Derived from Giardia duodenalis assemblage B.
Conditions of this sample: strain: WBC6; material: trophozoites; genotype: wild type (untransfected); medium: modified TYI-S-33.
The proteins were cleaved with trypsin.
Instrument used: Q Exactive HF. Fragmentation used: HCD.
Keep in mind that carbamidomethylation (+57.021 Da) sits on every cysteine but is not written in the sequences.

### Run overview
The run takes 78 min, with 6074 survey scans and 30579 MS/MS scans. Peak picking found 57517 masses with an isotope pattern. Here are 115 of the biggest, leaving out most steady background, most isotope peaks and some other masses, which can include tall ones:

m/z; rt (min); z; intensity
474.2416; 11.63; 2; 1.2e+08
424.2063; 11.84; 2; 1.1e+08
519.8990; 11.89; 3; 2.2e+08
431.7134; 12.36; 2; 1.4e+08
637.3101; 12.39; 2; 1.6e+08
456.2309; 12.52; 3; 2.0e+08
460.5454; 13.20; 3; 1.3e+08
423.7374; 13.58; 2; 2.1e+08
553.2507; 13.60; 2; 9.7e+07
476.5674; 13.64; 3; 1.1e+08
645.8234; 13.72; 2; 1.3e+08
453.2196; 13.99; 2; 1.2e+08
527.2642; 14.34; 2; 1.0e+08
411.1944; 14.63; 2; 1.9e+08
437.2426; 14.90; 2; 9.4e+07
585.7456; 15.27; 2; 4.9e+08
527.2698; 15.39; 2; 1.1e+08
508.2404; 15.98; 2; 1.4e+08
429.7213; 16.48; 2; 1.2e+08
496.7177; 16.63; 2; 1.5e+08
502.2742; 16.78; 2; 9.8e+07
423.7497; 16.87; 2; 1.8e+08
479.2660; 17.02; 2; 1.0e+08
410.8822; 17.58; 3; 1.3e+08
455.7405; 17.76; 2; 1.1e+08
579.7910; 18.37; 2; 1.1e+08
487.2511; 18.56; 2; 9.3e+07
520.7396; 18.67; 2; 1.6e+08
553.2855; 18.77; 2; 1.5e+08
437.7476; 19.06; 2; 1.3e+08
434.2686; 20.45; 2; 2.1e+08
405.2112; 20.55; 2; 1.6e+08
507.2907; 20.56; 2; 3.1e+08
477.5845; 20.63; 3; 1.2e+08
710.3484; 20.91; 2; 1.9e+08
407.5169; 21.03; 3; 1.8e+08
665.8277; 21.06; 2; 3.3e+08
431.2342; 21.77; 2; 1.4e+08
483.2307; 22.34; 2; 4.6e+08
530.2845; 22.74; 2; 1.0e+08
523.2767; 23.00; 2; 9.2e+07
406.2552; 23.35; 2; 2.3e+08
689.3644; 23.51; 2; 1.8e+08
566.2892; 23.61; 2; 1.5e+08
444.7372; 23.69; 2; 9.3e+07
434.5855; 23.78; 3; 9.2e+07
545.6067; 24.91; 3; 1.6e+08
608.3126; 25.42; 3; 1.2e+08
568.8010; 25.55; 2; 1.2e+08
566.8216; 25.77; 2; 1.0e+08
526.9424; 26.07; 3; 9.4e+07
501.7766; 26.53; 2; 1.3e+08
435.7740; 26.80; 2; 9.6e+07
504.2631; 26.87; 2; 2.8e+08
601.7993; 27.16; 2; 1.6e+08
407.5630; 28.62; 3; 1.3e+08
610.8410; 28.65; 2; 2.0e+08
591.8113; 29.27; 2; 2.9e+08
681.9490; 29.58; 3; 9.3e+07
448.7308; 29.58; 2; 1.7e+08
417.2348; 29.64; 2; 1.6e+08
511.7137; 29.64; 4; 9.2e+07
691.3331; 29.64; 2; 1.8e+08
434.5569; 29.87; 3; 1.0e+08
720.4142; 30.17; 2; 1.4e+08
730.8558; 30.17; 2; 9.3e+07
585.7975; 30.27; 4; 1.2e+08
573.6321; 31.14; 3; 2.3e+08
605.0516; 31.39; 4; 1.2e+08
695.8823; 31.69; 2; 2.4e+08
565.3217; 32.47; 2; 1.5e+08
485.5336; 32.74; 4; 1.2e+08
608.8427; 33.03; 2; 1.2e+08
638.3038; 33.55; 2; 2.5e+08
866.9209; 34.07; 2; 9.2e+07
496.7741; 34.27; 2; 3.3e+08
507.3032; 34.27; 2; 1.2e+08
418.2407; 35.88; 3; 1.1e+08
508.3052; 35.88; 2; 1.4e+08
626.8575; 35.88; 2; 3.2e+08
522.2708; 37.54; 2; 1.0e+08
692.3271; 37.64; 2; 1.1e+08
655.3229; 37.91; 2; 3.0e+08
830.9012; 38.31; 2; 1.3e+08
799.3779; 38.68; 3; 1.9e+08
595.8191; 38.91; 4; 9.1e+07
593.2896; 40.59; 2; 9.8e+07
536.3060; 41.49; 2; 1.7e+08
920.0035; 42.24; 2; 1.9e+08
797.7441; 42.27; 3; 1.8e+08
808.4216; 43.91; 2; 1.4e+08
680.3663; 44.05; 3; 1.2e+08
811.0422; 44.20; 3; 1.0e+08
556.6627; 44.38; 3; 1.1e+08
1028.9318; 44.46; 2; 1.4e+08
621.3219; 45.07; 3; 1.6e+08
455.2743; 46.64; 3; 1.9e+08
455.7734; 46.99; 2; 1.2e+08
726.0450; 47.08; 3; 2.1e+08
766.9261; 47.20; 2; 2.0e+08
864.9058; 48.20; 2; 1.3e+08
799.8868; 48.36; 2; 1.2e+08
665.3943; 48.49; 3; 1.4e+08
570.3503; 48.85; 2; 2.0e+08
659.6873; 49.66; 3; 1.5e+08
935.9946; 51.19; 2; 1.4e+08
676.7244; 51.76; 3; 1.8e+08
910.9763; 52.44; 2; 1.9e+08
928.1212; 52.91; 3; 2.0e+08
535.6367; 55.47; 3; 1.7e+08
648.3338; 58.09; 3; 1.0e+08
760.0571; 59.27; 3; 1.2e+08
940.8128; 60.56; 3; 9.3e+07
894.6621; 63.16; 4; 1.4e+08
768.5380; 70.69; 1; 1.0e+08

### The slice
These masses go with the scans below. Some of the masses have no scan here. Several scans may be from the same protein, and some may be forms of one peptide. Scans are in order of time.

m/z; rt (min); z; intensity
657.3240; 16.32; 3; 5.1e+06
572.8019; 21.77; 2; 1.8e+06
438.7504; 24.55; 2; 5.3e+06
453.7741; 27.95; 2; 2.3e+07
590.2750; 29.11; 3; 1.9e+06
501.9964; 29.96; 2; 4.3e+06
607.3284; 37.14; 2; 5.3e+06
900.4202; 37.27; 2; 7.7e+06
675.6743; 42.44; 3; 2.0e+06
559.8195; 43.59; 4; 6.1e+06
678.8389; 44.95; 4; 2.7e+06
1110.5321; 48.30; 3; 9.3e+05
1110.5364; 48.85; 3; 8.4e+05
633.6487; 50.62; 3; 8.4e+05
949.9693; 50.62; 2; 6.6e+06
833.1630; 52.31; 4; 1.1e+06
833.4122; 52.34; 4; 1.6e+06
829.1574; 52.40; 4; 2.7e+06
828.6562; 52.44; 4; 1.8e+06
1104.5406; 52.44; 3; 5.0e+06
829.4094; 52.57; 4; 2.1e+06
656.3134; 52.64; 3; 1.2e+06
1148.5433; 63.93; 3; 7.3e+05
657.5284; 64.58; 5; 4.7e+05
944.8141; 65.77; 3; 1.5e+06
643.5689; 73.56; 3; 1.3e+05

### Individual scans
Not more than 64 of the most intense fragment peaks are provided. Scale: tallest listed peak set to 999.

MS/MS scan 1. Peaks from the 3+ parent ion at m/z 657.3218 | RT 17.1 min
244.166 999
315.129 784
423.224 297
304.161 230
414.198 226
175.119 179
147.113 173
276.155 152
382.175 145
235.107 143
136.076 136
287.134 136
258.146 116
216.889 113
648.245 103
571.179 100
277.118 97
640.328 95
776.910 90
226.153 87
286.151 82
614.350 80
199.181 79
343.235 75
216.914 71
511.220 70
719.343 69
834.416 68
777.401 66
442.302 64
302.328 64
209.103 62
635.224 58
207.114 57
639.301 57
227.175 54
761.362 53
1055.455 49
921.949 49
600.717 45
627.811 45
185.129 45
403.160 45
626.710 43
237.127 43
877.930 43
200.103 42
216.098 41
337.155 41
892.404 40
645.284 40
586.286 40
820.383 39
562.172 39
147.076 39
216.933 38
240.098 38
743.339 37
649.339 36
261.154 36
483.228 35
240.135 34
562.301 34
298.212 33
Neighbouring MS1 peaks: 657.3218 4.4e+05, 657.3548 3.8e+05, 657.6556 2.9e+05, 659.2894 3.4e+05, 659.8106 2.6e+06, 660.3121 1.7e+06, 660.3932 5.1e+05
Putative peptide: GASSDSGSVVHTQDKEPLR (tentative, 55%) / something else (tentative, 45%)
Peak labels: 175.12: y1 | 776.91: y14++ | 834.42: y15++ | 877.93: y16++ | 216.10: b3 | 562.30: y9++

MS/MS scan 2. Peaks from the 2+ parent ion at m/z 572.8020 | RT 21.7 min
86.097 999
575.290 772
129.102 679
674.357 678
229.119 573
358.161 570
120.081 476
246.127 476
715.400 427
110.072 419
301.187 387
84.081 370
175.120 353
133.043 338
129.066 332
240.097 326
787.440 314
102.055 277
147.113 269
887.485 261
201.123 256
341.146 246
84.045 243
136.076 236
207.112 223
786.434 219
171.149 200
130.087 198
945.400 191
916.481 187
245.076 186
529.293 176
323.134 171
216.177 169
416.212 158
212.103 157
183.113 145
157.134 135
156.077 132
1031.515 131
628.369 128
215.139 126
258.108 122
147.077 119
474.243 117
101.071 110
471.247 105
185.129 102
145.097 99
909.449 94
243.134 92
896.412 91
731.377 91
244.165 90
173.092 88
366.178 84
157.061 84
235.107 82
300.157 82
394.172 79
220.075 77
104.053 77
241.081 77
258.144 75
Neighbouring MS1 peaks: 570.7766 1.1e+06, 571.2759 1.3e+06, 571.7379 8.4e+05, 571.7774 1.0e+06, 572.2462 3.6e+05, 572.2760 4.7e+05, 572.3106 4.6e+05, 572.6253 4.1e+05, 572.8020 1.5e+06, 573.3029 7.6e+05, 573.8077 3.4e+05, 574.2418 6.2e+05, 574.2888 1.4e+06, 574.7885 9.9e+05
Putative peptide: LDELVTNNAR (confident, 99%)
Peak labels: 86.10: imm. L/I | 575.29: y5 | 674.36: y6 | 229.12: b2 | 358.16: b3 | 175.12: y1 | 787.44: y7 | 102.06: imm. E | 201.12: a2 | 84.05: imm. E-H2O | 916.48: y8 | 1031.52: y9 | 474.24: y4 | 471.25: b4

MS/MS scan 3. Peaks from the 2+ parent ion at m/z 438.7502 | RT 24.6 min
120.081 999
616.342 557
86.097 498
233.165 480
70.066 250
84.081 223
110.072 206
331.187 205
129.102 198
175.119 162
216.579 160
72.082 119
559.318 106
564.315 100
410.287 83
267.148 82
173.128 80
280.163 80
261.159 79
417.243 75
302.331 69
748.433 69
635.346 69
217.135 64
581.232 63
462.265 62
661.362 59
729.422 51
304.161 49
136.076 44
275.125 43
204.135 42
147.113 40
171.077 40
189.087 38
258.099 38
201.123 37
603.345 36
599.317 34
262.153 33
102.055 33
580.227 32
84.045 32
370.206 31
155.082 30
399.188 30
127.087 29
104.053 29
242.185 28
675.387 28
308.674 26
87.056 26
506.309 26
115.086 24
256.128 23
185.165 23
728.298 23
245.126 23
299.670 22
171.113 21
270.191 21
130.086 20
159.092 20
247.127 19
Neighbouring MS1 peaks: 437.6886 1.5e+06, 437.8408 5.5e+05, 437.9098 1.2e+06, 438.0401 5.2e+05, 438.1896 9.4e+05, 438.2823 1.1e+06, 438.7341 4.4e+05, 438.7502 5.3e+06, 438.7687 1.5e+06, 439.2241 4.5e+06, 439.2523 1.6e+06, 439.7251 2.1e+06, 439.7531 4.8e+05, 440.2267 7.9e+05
Putative peptide: FLGPTVSR (confident, 99%)
Peak labels: 120.08: imm. F | 616.34: y6 | 86.10: imm. L/I | 233.17: a2 | 70.07: imm. P | 175.12: y1 | 72.08: imm. V | 559.32: y5 | 173.13: internal-TV-CO | 280.16: y5++ | 261.16: b2 | 462.27: y4 | 729.42: y7 | 201.12: internal-TV | 599.32: y6-NH3 | 262.15: y2 | 155.08: internal-GP | 127.09: internal-GP-CO | 308.67: y6++ | 256.13: internal-GPT | 245.13: y2-NH3 | 299.67: y6-H2O++ | 171.11: internal-LG

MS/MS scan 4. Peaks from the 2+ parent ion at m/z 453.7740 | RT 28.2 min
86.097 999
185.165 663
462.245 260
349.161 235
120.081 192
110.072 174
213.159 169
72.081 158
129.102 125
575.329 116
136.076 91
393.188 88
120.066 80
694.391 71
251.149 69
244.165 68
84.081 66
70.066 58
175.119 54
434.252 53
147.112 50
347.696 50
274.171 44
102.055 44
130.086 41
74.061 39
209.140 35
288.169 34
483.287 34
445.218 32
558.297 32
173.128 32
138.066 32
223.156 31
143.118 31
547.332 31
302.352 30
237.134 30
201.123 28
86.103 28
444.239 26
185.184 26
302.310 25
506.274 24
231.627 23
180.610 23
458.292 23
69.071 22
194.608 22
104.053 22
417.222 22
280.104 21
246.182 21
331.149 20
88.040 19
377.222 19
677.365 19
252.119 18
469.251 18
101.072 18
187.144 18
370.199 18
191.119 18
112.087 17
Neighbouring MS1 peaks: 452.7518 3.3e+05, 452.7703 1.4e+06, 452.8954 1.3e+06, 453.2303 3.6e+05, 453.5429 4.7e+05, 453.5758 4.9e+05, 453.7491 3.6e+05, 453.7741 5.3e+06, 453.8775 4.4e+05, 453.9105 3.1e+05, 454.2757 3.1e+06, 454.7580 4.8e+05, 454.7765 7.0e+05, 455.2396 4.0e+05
Putative peptide: unassigned

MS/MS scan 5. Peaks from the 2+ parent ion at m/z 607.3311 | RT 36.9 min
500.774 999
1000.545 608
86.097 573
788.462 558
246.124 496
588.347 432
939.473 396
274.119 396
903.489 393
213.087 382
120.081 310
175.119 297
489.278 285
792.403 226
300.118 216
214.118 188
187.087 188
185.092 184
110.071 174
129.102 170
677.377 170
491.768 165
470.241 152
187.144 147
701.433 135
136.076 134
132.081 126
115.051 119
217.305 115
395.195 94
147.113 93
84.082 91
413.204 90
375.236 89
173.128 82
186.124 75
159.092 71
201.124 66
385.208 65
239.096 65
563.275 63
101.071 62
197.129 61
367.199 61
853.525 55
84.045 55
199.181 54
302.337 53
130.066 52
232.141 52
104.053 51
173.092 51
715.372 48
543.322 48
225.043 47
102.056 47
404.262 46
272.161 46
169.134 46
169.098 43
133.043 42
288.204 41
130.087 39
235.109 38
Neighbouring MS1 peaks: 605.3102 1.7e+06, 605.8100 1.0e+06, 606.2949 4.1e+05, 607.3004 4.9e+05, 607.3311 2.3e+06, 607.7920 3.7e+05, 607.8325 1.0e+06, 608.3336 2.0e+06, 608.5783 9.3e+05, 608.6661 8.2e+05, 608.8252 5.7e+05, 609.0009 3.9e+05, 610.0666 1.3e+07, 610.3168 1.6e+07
Putative peptide: GGVPDSLVNSLR (confident, 99%)
Peak labels: 500.77: y9++ | 1000.55: y9 | 86.10: imm. L/I | 788.46: y7 | 588.35: y5 | 903.49: y8 | 213.09: internal-PD | 175.12: y1 | 489.28: y4 | 300.12: internal-PDS | 214.12: b3 | 185.09: internal-PD-CO | 491.77: y9-H2O++ | 701.43: y6 | 115.05: b2 | 413.20: internal-PDSL | 375.24: y3 | 173.13: internal-SL-CO | 186.12: a3 | 201.12: internal-SL | 197.13: internal-VP | 169.13: internal-VP-CO | 288.20: y2

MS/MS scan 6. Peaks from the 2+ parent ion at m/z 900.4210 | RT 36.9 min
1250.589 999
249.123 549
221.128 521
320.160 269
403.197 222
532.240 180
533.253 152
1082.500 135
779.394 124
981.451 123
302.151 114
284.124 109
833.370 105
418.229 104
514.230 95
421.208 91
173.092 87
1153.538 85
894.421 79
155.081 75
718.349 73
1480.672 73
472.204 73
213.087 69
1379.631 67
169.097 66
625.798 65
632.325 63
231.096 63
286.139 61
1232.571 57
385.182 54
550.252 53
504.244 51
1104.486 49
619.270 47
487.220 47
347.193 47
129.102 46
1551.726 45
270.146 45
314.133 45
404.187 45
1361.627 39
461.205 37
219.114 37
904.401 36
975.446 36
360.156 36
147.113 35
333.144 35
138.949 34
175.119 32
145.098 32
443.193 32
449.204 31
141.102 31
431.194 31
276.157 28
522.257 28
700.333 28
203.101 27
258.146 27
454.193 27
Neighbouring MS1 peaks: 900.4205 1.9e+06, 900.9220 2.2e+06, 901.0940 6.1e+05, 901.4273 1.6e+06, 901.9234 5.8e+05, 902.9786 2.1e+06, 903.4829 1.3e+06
Putative peptide: TFATEPATSDFVDAAEK (confident, 99%)
Peak labels: 1250.59: y12 | 249.12: b2 | 221.13: a2 | 320.16: b3 | 403.20: b4-H2O | 532.24: b5-H2O | 533.25: y5 | 1082.50: y10 | 779.39: y7 | 981.45: y9 | 302.15: b3-H2O | 418.23: y4 | 421.21: b4 | 173.09: internal-AT | 1153.54: y11 | 894.42: y8 | 155.08: internal-AT-H2O | 1480.67: y14 | 472.20: internal-PATSD | 213.09: internal-TE-H2O | 1379.63: y13 | 169.10: internal-PA | 625.80: y12++ | 632.33: y6 | 231.10: internal-TE | 286.14: internal-VDA | 1232.57: y12-H2O | 550.25: b5 | 619.27: internal-PATSDF | 347.19: y3 | 129.10: y1-H2O | 1551.73: y15 | 270.15: internal-PAT | 1361.63: y13-H2O | 219.11: internal-FA | 147.11: y1 | 145.10: internal-AT-CO | 449.20: internal-FATE | 141.10: internal-PA-CO | 276.16: y2 | 522.26: a5 | 700.33: b7-H2O | 203.10: internal-TE-CO | 258.15: y2-H2O

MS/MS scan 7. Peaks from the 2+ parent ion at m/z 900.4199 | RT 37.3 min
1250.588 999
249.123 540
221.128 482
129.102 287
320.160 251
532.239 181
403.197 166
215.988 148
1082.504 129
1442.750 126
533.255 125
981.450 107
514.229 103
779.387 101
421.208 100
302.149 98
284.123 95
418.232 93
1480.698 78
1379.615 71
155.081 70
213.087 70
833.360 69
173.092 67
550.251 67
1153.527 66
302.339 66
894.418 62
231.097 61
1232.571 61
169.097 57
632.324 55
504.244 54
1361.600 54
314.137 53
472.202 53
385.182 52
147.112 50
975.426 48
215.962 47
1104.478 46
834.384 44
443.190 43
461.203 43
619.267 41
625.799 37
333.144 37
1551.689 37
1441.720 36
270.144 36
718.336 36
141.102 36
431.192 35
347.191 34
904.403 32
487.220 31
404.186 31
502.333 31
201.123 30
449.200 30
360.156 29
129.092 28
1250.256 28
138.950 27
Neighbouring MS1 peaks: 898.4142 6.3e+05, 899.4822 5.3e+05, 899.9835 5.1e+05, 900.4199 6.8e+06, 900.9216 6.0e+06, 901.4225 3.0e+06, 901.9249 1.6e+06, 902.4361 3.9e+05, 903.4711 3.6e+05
The same precursor as scan 6 and at about the same time. The peaks in common include that scan's y7, y8, y9, y10, y11, y12, y12++ and y13.
Putative peptide: TFATEPATSDFVDAAEK (confident, 99%)
Peak labels: 1250.59: y12 | 249.12: b2 | 221.13: a2 | 129.10: y1-H2O | 320.16: b3 | 532.24: b5-H2O | 403.20: b4-H2O | 1082.50: y10 | 533.26: y5 | 981.45: y9 | 779.39: y7 | 421.21: b4 | 302.15: b3-H2O | 418.23: y4 | 1379.62: y13 | 155.08: internal-AT-H2O | 213.09: internal-TE-H2O | 173.09: internal-AT | 550.25: b5 | 1153.53: y11 | 894.42: y8 | 231.10: internal-TE | 1232.57: y12-H2O | 169.10: internal-PA | 632.32: y6 | 472.20: internal-PATSD | 147.11: y1 | 619.27: internal-PATSDF | 625.80: y12++ | 270.14: internal-PAT | 718.34: b7 | 141.10: internal-PA-CO | 347.19: y3 | 449.20: internal-FATE

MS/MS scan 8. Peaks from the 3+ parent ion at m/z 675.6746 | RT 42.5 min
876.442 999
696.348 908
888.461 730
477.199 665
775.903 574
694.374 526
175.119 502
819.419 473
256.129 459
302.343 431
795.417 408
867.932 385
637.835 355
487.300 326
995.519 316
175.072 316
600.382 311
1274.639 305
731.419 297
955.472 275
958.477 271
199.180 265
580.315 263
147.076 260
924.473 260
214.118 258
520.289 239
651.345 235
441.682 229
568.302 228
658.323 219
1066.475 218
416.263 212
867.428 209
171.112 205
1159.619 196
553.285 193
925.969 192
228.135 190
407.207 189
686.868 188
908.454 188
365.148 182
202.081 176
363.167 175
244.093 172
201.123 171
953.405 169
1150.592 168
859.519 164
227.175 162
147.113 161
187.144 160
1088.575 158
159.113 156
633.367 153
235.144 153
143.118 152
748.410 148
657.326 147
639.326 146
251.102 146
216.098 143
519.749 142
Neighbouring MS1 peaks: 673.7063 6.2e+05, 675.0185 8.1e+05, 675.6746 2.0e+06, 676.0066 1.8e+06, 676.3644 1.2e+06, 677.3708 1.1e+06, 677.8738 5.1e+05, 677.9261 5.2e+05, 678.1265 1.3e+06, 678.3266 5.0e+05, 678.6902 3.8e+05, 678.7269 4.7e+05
Putative peptide: SSVNSYLDANDKMLAGLAR (confident, 99%)
Peak labels: 876.44: y16++ | 775.90: y14++ | 694.37: y13++ | 175.12: y1 | 819.42: y15++ | 256.13: b3-H2O | 867.93: y16-NH3++ | 637.84: y12++ | 487.30: y5 | 175.07: b2 | 600.38: y6 | 1274.64: y12 | 731.42: y7 | 580.32: y11++ | 147.08: a2 | 214.12: internal-VN | 416.26: y4 | 867.43: y16-H2O++ | 171.11: internal-GL | 1159.62: y11 | 365.15: internal-NSY | 202.08: internal-NS | 859.52: y8 | 1088.58: y10 | 143.12: internal-GL-CO | 251.10: internal-SY

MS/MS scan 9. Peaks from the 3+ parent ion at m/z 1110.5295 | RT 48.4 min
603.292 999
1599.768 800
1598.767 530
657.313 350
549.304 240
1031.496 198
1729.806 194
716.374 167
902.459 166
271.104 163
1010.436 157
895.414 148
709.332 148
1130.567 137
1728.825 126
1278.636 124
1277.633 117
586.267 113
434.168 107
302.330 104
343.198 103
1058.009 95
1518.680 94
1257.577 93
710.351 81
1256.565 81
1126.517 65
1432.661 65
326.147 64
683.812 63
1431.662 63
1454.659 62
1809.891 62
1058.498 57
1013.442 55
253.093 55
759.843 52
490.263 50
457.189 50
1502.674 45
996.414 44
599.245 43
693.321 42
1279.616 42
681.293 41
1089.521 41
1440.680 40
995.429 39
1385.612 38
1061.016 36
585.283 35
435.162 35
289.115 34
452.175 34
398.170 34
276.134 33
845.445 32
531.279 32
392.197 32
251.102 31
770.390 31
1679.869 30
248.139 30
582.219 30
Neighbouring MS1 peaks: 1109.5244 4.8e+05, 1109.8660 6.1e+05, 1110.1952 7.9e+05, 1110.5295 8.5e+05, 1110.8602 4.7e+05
Putative peptide: PIESHPAIGYGTITQ[+0.9840]LMPGM[+15.9949]QTMSLPPQCR with an M+1 precursor (doubtful, 25%) / PIESHPAIGYGTITQLMPGM[+15.9949]QTMSLPPQCR with an M+2 precursor (doubtful, 10%) / something else (leaning, 65%)
The extra dalton could be deamidation or an isotope peak.
Peak labels, assuming the first: 603.29: b12-H2O++ | 657.31: y5 | 902.46: b9 | 434.17: internal-GM[+15.9949]QT | 1518.68: y13 | 759.84: y13++ | 1089.52: y9 | 845.45: b8 | 770.39: y6 | 1679.87: b16

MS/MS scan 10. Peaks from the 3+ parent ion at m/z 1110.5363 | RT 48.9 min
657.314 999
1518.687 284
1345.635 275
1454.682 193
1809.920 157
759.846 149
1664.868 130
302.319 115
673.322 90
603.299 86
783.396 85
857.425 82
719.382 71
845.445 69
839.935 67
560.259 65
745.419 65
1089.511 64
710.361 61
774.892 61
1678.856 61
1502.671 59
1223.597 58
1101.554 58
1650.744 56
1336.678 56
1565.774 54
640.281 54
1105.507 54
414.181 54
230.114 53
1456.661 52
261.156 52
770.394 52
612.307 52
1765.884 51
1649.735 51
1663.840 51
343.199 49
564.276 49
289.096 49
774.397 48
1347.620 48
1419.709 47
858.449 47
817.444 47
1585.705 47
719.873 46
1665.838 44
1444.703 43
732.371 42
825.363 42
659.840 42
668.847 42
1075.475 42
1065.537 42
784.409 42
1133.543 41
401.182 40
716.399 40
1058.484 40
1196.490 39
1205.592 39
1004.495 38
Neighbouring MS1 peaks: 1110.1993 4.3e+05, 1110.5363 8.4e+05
Putative peptide: PIESHPAIGYGTITQLMPGMQTM[+15.9949]SLPPQCR with an M+2 precursor (tentative, 55%) / PIESHPAIGYGTITQLMPGM[+15.9949]QTMSLPPQCR with an M+2 precursor (tentative, 45%)
Too few site-determining ions to place the modification firmly.
Peak labels, assuming the first: 657.31: y5 | 1518.69: y13 | 1454.68: y13-CH4SO | 1809.92: b17 | 759.85: y13++ | 603.30: b12-H2O++ | 783.40: b15++ | 857.43: y7 | 719.38: b14++ | 845.45: b8 | 839.94: b16++ | 560.26: y4 | 710.36: b14-H2O++ | 774.89: b15-NH3++ | 1678.86: b16 | 1223.60: b12 | 1650.74: y14 M+1 | 1336.68: b13 | 1565.77: b15 | 640.28: y5-NH3 | 1105.51: y9 | 414.18: internal-PGMQ | 230.11: internal-TQ | 770.39: y6 | 612.31: b12++ | 1649.74: y14 | 343.20: internal-ITQ | 564.28: b5 | 289.10: internal-QC | 774.40: b15-H2O++ | 1419.71: b14-H2O | 732.37: b7 | 825.36: y14++ | 659.84: b13-H2O++ | 668.85: b13++ | 1065.54: b10 | 1205.59: b12-H2O

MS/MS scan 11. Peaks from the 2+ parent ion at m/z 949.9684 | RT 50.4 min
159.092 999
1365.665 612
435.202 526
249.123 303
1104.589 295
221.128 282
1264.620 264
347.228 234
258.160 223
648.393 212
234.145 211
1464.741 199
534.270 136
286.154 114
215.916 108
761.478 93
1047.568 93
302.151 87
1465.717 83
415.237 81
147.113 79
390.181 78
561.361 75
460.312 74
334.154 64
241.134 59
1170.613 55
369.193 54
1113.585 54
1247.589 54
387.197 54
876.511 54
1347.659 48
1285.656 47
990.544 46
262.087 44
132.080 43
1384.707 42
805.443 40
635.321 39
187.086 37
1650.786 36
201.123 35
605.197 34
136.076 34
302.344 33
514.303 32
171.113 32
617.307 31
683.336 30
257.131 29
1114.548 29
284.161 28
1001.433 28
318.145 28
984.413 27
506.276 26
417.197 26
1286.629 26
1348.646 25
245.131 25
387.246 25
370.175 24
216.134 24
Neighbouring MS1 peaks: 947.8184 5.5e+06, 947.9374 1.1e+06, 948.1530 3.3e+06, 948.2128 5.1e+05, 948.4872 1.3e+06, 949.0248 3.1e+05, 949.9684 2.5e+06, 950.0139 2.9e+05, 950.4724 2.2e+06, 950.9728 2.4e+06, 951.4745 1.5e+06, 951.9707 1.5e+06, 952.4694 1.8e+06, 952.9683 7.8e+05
Putative peptide: TFWVTCGGNDISTILSK (confident, 99%)
Peak labels: 159.09: imm. W | 1365.67: y13 | 435.20: b3 | 249.12: b2 | 1104.59: y11 | 221.13: a2 | 1264.62: y12 | 347.23: y3 | 258.16: internal-WV-CO | 648.39: y6 | 234.15: y2 | 1464.74: y14 | 534.27: b4 | 286.15: internal-WV | 761.48: y7 | 1047.57: y10 | 147.11: y1 | 561.36: y5 | 460.31: y4 | 334.15: internal-FW | 1247.59: y12-NH3 | 876.51: y8 | 1347.66: y13-H2O | 990.54: y9 | 262.09: internal-TC | 635.32: b5 | 201.12: internal-VT | 617.31: b5-H2O | 683.34: y13++ | 506.28: a4 | 417.20: internal-DIST | 1348.65: y13-NH3 | 216.13: y2-H2O
Likely also present: AVMLVVDGPPNPLAYDVK (2+), giving 171.11: b2 | 302.15: b3 | 415.24: b4 | 514.30: b5 | 805.44: y7 | 1113.59: y10 | 1170.61: y11 | 1384.71: y13

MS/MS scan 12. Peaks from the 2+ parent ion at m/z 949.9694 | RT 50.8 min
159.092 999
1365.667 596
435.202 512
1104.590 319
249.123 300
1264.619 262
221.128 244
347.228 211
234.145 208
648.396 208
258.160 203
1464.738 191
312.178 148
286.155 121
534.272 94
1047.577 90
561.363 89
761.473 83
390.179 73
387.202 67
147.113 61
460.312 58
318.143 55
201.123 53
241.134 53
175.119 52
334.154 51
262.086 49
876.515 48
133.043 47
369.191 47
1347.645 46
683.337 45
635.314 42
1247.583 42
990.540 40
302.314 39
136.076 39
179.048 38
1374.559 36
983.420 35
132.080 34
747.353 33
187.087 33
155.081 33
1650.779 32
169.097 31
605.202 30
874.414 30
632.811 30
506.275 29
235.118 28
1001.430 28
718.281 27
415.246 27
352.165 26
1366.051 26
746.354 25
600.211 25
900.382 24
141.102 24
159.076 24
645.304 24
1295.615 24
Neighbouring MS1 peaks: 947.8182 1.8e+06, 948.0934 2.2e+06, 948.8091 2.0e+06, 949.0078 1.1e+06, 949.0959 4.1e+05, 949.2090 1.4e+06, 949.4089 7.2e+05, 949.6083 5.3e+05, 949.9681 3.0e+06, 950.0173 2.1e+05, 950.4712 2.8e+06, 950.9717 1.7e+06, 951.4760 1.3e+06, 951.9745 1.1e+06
The same precursor as scan 11 and at about the same time. Recurring here: scan 11's y7, y9, y10, y11, y12, y13, y13++ and y14.
Putative peptide: TFWVTCGGNDISTILSK (confident, 99%)
Peak labels: 159.09: imm. W | 1365.67: y13 | 435.20: b3 | 1104.59: y11 | 249.12: b2 | 1264.62: y12 | 221.13: a2 | 347.23: y3 | 234.15: y2 | 648.40: y6 | 258.16: internal-WV-CO | 1464.74: y14 | 286.16: internal-WV | 534.27: b4 | 1047.58: y10 | 561.36: y5 | 761.47: y7 | 387.20: internal-WVT | 147.11: y1 | 460.31: y4 | 201.12: internal-VT | 334.15: internal-FW | 262.09: internal-TC | 133.04: imm. C(cam) | 369.19: internal-WVT-H2O | 1347.65: y13-H2O | 683.34: y13++ | 635.31: b5 | 1247.58: y12-NH3 | 990.54: y9 | 632.81: y12++ | 506.28: a4

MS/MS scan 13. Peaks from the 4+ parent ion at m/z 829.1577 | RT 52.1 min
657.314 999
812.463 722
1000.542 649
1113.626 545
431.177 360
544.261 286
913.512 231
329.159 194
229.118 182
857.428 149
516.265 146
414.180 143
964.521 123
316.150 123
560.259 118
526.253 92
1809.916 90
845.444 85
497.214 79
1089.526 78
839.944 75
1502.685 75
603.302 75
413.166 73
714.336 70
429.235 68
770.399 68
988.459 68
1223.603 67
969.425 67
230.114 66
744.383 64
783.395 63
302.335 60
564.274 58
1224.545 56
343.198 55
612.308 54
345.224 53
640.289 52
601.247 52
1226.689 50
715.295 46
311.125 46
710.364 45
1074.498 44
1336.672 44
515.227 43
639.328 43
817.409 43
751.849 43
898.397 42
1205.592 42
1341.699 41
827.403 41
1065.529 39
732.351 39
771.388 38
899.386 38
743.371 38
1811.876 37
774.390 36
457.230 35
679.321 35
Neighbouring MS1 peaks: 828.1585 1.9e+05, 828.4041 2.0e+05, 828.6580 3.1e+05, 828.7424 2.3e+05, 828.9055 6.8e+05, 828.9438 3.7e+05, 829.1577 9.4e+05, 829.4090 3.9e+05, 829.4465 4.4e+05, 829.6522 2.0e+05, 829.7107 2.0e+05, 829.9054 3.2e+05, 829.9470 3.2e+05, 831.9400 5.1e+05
Putative peptide: PIESHPAIGYGTITQLMPGMQTMSLPPQCR with an M+2 precursor (confident, 99%)
Peak labels: 657.31: y5 | 329.16: y5++ | 857.43: y7 | 414.18: internal-PGMQ | 560.26: y4 | 1809.92: b17 | 845.44: b8 | 1089.53: y9 | 839.94: b16++ | 1502.69: y13 | 603.30: b12-H2O++ | 770.40: y6 | 988.46: y8 | 1223.60: b12 | 783.40: b15++ | 564.27: b5 | 343.20: internal-ITQ | 612.31: b12++ | 640.29: y5-NH3 | 710.36: b14-H2O++ | 1336.67: b13 | 515.23: internal-PGMQT | 751.85: y13++ | 1205.59: y21++ | 1065.53: b10 | 774.39: b15-H2O++

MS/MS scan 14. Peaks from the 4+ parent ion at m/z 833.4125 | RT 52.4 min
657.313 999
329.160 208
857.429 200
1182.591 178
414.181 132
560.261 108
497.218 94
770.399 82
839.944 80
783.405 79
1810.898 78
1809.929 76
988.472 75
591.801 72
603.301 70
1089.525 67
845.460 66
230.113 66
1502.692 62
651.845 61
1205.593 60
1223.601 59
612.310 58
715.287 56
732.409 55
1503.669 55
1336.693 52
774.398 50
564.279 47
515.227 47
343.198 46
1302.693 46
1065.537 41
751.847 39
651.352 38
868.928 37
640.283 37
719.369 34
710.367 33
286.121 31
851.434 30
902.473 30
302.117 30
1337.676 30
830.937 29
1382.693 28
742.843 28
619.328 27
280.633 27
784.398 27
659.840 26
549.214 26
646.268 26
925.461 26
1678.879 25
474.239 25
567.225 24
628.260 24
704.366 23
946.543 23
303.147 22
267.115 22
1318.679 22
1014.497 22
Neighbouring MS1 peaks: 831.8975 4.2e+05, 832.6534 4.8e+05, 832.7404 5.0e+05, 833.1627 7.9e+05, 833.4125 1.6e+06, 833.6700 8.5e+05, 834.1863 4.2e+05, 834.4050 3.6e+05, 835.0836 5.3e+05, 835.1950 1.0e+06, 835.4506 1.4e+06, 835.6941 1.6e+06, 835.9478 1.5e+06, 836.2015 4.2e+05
Putative peptide: PIESHPAIGYGTITQLM[+15.9949]PGMQTMSLPPQCR with an M+3 precursor (fairly confident, 95%)
Peak labels: 657.31: y5 | 329.16: y5++ | 857.43: y7 | 414.18: internal-PGMQ | 560.26: y4 | 770.40: y6 | 839.94: b16++ | 783.41: b15++ | 988.47: y8 | 603.30: b12-H2O++ | 1089.53: y9 | 845.46: b8 | 230.11: internal-TQ | 1502.69: y13 | 1205.59: b12-H2O | 1223.60: b12 | 612.31: b12++ | 1336.69: b13 | 774.40: b15-H2O++ | 564.28: b5 | 515.23: internal-PGMQT | 343.20: internal-ITQ | 1065.54: b10 | 751.85: y13++ | 640.28: y5-NH3 | 719.37: b14++ | 710.37: b14-H2O++ | 286.12: internal-PGM | 902.47: b9 | 302.12: internal-M[+15.9949]PG | 830.94: b16-H2O++ | 742.84: y13-H2O++ | 280.63: y4++ | 659.84: b13-H2O++ | 646.27: internal-PGMQTM | 1678.88: b16 | 1318.68: b13-H2O

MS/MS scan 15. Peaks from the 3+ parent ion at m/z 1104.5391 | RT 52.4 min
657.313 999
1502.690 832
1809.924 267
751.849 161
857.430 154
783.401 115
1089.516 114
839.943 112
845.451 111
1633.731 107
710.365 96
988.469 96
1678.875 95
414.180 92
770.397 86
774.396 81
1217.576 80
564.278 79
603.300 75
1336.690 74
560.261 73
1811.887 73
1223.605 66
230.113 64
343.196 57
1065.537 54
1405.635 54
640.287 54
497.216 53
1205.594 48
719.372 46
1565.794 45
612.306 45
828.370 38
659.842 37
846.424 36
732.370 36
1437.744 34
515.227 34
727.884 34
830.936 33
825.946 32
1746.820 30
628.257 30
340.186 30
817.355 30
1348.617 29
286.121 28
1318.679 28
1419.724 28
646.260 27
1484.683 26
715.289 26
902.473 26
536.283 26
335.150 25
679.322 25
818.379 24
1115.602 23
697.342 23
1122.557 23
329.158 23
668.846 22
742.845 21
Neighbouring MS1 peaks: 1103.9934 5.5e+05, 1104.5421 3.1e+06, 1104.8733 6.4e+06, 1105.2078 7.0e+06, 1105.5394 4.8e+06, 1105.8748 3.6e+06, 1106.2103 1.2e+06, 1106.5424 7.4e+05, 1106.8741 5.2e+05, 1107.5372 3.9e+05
Putative peptide: PIESHPAIGYGTITQLMPGMQTMSLPPQCR (confident, 99%)
Peak labels: 657.31: y5 | 1502.69: y13 | 1809.92: b17 | 751.85: y13++ | 857.43: y7 | 783.40: b15++ | 1089.52: y9 | 839.94: b16++ | 845.45: b8 | 1633.73: y14 | 710.37: b14-H2O++ | 988.47: y8 | 1678.88: b16 | 414.18: internal-PGMQ | 770.40: y6 | 774.40: b15-H2O++ | 1217.58: y10 | 564.28: b5 | 603.30: b12-H2O++ | 1336.69: b13 | 560.26: y4 | 1223.61: b12 | 230.11: internal-TQ | 343.20: internal-ITQ | 1065.54: b10 | 1405.64: y12 | 640.29: y5-NH3 | 719.37: b14++ | 1565.79: b15 | 612.31: b12++ | 659.84: b13-H2O++ | 732.37: b7 | 1437.74: b14 | 515.23: internal-PGMQT | 830.94: b16-H2O++ | 1746.82: y15 | 340.19: b3 | 1348.62: y11 | 286.12: internal-MPG | 1318.68: b13-H2O | 1419.72: b14-H2O | 1484.68: y13-H2O | 902.47: b9 | 536.28: a5 | 335.15: y2 | 1122.56: b11 | 329.16: y5++ | 668.85: b13++ | 742.85: y13-H2O++

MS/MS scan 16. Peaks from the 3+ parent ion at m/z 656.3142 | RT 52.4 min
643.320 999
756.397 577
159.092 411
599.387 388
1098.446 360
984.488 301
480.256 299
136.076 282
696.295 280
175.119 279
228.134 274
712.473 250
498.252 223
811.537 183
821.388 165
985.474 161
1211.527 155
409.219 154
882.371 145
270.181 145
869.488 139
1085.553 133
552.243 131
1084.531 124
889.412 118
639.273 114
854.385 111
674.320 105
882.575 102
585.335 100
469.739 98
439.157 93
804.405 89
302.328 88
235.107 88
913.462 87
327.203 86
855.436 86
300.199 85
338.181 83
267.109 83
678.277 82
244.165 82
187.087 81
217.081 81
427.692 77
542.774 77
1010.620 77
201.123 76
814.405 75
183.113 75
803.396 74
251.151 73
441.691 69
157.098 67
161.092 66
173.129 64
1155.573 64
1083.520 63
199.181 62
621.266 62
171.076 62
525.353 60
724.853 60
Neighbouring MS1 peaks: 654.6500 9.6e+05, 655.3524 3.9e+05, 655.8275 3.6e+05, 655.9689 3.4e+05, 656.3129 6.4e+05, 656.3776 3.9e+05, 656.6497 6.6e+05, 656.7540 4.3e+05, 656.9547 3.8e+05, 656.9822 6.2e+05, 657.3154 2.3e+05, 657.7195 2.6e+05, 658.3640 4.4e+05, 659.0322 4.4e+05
Putative peptide: HEGDISGWTDLIYAAYR (confident, 99%)
Peak labels: 643.32: y5 | 756.40: y6 | 159.09: imm. W | 1098.45: b10 | 480.26: y4 | 136.08: imm. Y | 696.30: b7 | 175.12: y1 | 1211.53: b11 | 409.22: y3 | 882.37: b8 | 869.49: y7 | 1085.55: y9 | 552.24: b5 | 639.27: b6 | 854.39: a8 | 439.16: b4 | 235.11: internal-YA | 338.18: y2 | 267.11: b2 | 678.28: b7-H2O | 217.08: internal-TD | 201.12: internal-IS | 183.11: internal-IS-H2O | 441.69: b8++ | 173.13: internal-IS-CO | 621.27: b6-H2O

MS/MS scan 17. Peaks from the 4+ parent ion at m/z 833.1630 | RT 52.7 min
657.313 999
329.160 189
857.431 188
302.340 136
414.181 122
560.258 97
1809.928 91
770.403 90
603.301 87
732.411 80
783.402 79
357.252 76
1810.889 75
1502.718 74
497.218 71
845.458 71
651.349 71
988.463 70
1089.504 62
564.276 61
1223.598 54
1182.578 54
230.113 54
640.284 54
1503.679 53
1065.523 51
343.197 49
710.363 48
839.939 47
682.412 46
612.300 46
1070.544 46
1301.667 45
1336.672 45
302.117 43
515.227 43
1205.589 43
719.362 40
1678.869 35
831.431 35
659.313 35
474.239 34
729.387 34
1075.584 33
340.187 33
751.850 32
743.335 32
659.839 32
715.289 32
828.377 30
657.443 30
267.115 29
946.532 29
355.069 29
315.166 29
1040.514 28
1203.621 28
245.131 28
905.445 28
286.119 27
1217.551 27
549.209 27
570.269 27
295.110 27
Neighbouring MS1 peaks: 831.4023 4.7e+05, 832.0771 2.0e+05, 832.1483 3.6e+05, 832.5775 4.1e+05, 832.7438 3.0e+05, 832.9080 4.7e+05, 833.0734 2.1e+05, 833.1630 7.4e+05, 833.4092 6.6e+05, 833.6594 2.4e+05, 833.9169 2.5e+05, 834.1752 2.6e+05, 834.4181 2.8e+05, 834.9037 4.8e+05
Putative peptide: PIESHPAIGYGTITQLM[+15.9949]PGMQTMSLPPQCR with an M+2 precursor (tentative, 50%) / PIESHPAIGYGTITQLMPGM[+15.9949]QTMSLPPQCR with an M+2 precursor (doubtful, 35%)
Too few site-determining ions to place the modification firmly.
Peak labels, assuming the first: 657.31: y5 | 329.16: y5++ | 857.43: y7 | 414.18: internal-PGMQ | 560.26: y4 | 770.40: y6 | 603.30: b12-H2O++ | 783.40: b15++ | 1502.72: y13 | 845.46: b8 | 988.46: y8 | 1089.50: y9 | 564.28: b5 | 1223.60: b12 | 230.11: internal-TQ | 640.28: y5-NH3 | 1065.52: b10 | 343.20: internal-ITQ | 710.36: b14-H2O++ | 839.94: b16++ | 612.30: b12++ | 1336.67: b13 | 302.12: internal-M[+15.9949]PG | 515.23: internal-PGMQT | 1205.59: b12-H2O | 719.36: b14++ | 1678.87: b16 | 831.43: b16-NH3++ | 340.19: b3 | 751.85: y13++ | 743.34: y13-NH3++ | 659.84: b13-H2O++ | 286.12: internal-PGM

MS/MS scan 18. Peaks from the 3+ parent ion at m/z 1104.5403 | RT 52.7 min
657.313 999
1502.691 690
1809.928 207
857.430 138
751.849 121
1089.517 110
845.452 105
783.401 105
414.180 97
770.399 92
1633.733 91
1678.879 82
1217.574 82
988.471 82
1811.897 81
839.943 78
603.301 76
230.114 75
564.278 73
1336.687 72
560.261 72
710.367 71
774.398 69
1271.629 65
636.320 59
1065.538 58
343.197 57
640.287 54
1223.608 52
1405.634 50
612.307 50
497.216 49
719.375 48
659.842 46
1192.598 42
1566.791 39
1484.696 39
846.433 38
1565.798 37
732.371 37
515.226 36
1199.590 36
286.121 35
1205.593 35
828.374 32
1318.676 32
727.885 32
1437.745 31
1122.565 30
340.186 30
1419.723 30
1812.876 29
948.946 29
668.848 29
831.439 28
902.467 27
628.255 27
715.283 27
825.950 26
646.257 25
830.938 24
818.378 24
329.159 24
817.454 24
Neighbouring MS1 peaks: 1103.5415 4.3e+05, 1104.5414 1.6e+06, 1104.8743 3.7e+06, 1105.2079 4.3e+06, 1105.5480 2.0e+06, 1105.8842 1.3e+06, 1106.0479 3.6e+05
Same precursor as scan 15 and at about the same time. The peaks in common include that scan's y7, y8, y9, y10, y12, y13, y13++ and y14.
Putative peptide: PIESHPAIGYGTITQLMPGMQTMSLPPQCR (confident, 99%)
Peak labels: 657.31: y5 | 1502.69: y13 | 1809.93: b17 | 857.43: y7 | 751.85: y13++ | 1089.52: y9 | 845.45: b8 | 783.40: b15++ | 414.18: internal-PGMQ | 770.40: y6 | 1633.73: y14 | 1678.88: b16 | 1217.57: y10 | 988.47: y8 | 839.94: b16++ | 603.30: b12-H2O++ | 230.11: internal-TQ | 564.28: b5 | 1336.69: b13 | 560.26: y4 | 710.37: b14-H2O++ | 774.40: b15-H2O++ | 1065.54: b10 | 343.20: internal-ITQ | 640.29: y5-NH3 | 1223.61: b12 | 1405.63: y12 | 612.31: b12++ | 719.38: b14++ | 659.84: b13-H2O++ | 1566.79: b15 M+1 | 1565.80: b15 | 732.37: b7 | 515.23: internal-PGMQT | 286.12: internal-MPG | 1318.68: b13-H2O | 1437.75: b14 | 1122.57: b11 | 340.19: b3 | 1419.72: b14-H2O | 668.85: b13++ | 831.44: b16-H2O++ M+1 | 902.47: b9 | 830.94: b16-H2O++ | 329.16: y5++ | 817.45: a8

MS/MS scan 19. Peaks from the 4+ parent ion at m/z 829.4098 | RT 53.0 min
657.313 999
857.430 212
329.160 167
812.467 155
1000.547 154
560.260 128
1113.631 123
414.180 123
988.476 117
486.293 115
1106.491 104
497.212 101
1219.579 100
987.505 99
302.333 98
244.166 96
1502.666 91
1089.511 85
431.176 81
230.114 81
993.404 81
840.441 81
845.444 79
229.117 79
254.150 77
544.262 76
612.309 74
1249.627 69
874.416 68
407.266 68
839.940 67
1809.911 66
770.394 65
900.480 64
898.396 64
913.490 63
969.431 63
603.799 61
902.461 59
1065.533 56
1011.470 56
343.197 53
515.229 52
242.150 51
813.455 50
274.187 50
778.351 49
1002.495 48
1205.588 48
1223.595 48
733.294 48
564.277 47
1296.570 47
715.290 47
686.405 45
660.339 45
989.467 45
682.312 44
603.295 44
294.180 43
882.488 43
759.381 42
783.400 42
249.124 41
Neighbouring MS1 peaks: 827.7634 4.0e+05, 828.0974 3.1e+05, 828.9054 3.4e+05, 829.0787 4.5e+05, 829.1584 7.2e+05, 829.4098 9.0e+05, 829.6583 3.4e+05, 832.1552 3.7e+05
Putative peptide: PIESHPAIGYGTITQLMPGMQTMSLPPQCR with an M+3 precursor (fairly confident, 90%)
Peak labels: 657.31: y5 | 857.43: y7 | 329.16: y5++ | 560.26: y4 | 414.18: internal-PGMQ | 988.48: y8 | 1219.58: b23-NH3++ | 1502.67: y13 | 1089.51: y9 | 230.11: internal-TQ | 840.44: b16++ M+1 | 845.44: b8 | 612.31: b12++ | 839.94: b16++ | 1809.91: b17 | 770.39: y6 | 603.80: b12-H2O++ M+1 | 902.46: b9 | 1065.53: b10 | 343.20: internal-ITQ | 515.23: internal-PGMQT | 242.15: internal-QL | 1205.59: y21++ | 1223.60: b12 | 564.28: b5 | 603.30: b12-H2O++ | 783.40: b15++

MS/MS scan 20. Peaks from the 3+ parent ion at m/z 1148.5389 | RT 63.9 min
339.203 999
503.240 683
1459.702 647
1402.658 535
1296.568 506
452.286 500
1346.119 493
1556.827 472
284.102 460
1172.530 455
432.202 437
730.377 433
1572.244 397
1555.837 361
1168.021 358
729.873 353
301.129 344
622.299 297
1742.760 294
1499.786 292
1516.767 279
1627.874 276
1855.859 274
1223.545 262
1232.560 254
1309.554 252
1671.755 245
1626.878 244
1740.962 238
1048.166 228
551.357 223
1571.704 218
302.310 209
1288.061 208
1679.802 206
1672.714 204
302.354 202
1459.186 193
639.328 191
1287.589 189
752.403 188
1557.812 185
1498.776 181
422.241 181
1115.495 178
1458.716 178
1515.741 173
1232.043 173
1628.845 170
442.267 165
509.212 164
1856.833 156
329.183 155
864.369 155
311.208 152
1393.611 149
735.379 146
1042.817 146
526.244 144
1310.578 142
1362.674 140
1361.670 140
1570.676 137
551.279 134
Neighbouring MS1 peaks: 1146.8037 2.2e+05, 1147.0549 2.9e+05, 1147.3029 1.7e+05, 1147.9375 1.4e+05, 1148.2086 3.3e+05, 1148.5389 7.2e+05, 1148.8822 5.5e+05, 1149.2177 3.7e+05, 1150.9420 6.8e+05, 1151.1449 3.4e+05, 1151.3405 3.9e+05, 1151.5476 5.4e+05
Putative peptide: WNPQILVEQGYCVLATNFHGSGSFGEEFQK with an M+1 precursor (confident, 99%)
Peak labels: 339.20: internal-PQI | 1402.66: y25++ | 1296.57: y23++ | 452.29: internal-PQIL | 1346.12: y24++ | 284.10: b2-NH3 | 1172.53: y11 | 1168.02: y21++ | 301.13: b2 | 622.30: b5-NH3 | 1742.76: y16 | 1855.86: y17 | 1223.55: y22-NH3++ | 1671.76: y15 | 1048.17: y28+++ | 551.36: internal-PQILV | 1288.06: y23-NH3++ | 1459.19: y26++ | 639.33: b5 | 1287.59: y23-H2O++ | 752.40: b6 | 422.24: y3 | 1115.50: y10 | 1232.04: y22++ | 509.21: b4-NH3 | 735.38: b6-NH3 | 526.24: b4 | 1570.68: y14 | 551.28: y4

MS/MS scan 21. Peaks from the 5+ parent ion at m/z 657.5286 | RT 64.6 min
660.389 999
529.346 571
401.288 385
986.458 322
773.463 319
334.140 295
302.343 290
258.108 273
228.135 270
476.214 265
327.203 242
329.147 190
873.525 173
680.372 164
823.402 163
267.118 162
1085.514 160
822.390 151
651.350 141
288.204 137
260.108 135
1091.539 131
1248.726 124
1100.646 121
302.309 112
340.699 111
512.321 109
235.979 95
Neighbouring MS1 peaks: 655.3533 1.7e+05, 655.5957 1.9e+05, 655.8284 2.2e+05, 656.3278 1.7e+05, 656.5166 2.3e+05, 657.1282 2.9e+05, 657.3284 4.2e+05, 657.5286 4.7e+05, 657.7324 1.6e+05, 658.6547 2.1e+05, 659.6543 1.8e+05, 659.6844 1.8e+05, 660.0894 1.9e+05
Putative peptide: no peptide assigned

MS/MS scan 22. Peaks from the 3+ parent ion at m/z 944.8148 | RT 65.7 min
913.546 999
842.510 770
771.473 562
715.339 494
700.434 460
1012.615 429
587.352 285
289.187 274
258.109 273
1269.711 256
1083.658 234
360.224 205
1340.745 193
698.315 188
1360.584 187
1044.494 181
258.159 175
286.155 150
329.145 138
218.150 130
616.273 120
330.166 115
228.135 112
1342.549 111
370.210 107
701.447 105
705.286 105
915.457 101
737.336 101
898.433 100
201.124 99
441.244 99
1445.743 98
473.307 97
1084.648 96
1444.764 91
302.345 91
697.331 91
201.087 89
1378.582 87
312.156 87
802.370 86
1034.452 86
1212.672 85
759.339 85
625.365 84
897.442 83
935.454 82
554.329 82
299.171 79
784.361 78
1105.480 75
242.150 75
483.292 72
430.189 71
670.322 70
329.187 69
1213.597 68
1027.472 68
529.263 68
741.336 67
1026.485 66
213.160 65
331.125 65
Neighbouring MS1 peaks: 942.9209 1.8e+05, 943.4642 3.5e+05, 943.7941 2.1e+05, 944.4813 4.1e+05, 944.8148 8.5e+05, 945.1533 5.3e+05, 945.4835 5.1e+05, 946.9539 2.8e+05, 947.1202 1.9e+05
Putative peptide: WVSENVSLECSSIAGEAVAAAINLAAAK with an M+1 precursor (confident, 99%)
Peak labels: 913.55: y10 | 842.51: y9 | 771.47: y8 | 715.34: b6 | 700.43: y7 | 1012.62: y11 | 587.35: y6 | 289.19: y3 | 258.11: internal-AGE | 1269.71: y14 | 1083.66: y12 | 360.22: y4 | 1340.75: y15 | 698.32: b6-NH3 | 1360.58: b12-H2O | 1044.49: b9 | 258.16: a2 | 286.16: b2 | 329.15: internal-AGEA | 218.15: y2 | 616.27: b5 | 330.17: internal-SLE | 228.14: internal-IN | 370.21: internal-AAIN | 915.46: b8 | 898.43: b8-NH3 | 201.12: y2-NH3 | 473.31: y5 | 697.33: b6-H2O | 201.09: internal-EA | 1378.58: b12 | 312.16: internal-SLE-H2O | 802.37: b7 | 897.44: b8-H2O | 299.17: internal-AIN | 784.36: b7-H2O | 242.15: internal-IAG | 1027.47: b9-NH3 | 1026.49: b9-H2O | 331.13: internal-SEN

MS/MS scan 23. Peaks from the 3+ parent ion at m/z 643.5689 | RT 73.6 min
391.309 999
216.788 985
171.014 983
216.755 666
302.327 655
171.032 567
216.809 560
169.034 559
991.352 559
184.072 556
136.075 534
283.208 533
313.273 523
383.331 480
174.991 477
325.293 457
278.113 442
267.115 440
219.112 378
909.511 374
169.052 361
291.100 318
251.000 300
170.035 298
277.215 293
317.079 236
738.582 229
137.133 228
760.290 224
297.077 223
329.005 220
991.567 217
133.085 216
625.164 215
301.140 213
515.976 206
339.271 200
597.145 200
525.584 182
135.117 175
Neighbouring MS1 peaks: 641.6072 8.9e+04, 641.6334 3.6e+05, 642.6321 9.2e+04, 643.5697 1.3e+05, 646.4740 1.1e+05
Putative peptide: unknown

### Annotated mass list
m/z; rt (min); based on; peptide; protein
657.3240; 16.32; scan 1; GASSDSGSVVHTQDKEPLR (uncertain); -
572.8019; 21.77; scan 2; LDELVTNNAR; -
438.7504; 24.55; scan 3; FLGPTVSR; -
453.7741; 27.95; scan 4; unknown; -
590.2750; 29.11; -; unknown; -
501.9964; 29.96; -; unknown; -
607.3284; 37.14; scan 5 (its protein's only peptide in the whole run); GGVPDSLVNSLR; Uncharacterized protein (A0A132NSW2) (rests on one peptide)
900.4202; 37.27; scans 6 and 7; TFATEPATSDFVDAAEK; -
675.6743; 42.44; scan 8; SSVNSYLDANDKMLAGLAR; -
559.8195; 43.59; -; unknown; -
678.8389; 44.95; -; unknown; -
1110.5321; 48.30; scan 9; PIESHPAIGYGTITQ[+0.9840]LMPGM[+15.9949]QTMSLPPQCR with an M+1 precursor (only a guess); -
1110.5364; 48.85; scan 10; PIESHPAIGYGTITQLMPGMQTM[+15.9949]SLPPQCR with an M+2 precursor (site uncertain); -
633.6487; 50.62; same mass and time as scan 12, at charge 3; TFWVTCGGNDISTILSK; SSU ribosomal protein S10P/ S20 (A0A132NQH2)
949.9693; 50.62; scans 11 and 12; TFWVTCGGNDISTILSK; SSU ribosomal protein S10P/ S20 (A0A132NQH2)
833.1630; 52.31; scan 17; PIESHPAIGYGTITQLM[+15.9949]PGMQTMSLPPQCR with an M+2 precursor (site uncertain); -
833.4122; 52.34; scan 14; PIESHPAIGYGTITQLM[+15.9949]PGMQTMSLPPQCR with an M+3 precursor; -
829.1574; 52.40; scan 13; PIESHPAIGYGTITQLMPGMQTMSLPPQCR with an M+2 precursor; -
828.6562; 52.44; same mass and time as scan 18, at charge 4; PIESHPAIGYGTITQLMPGMQTMSLPPQCR; -
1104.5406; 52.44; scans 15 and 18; PIESHPAIGYGTITQLMPGMQTMSLPPQCR; -
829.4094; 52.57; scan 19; PIESHPAIGYGTITQLMPGMQTMSLPPQCR with an M+3 precursor; -
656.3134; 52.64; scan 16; HEGDISGWTDLIYAAYR; -
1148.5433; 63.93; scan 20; WNPQILVEQGYCVLATNFHGSGSFGEEFQK with an M+1 precursor; -
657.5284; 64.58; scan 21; unknown; -
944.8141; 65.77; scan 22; WVSENVSLECSSIAGEAVAAAINLAAAK with an M+1 precursor; -
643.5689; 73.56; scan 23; unknown; -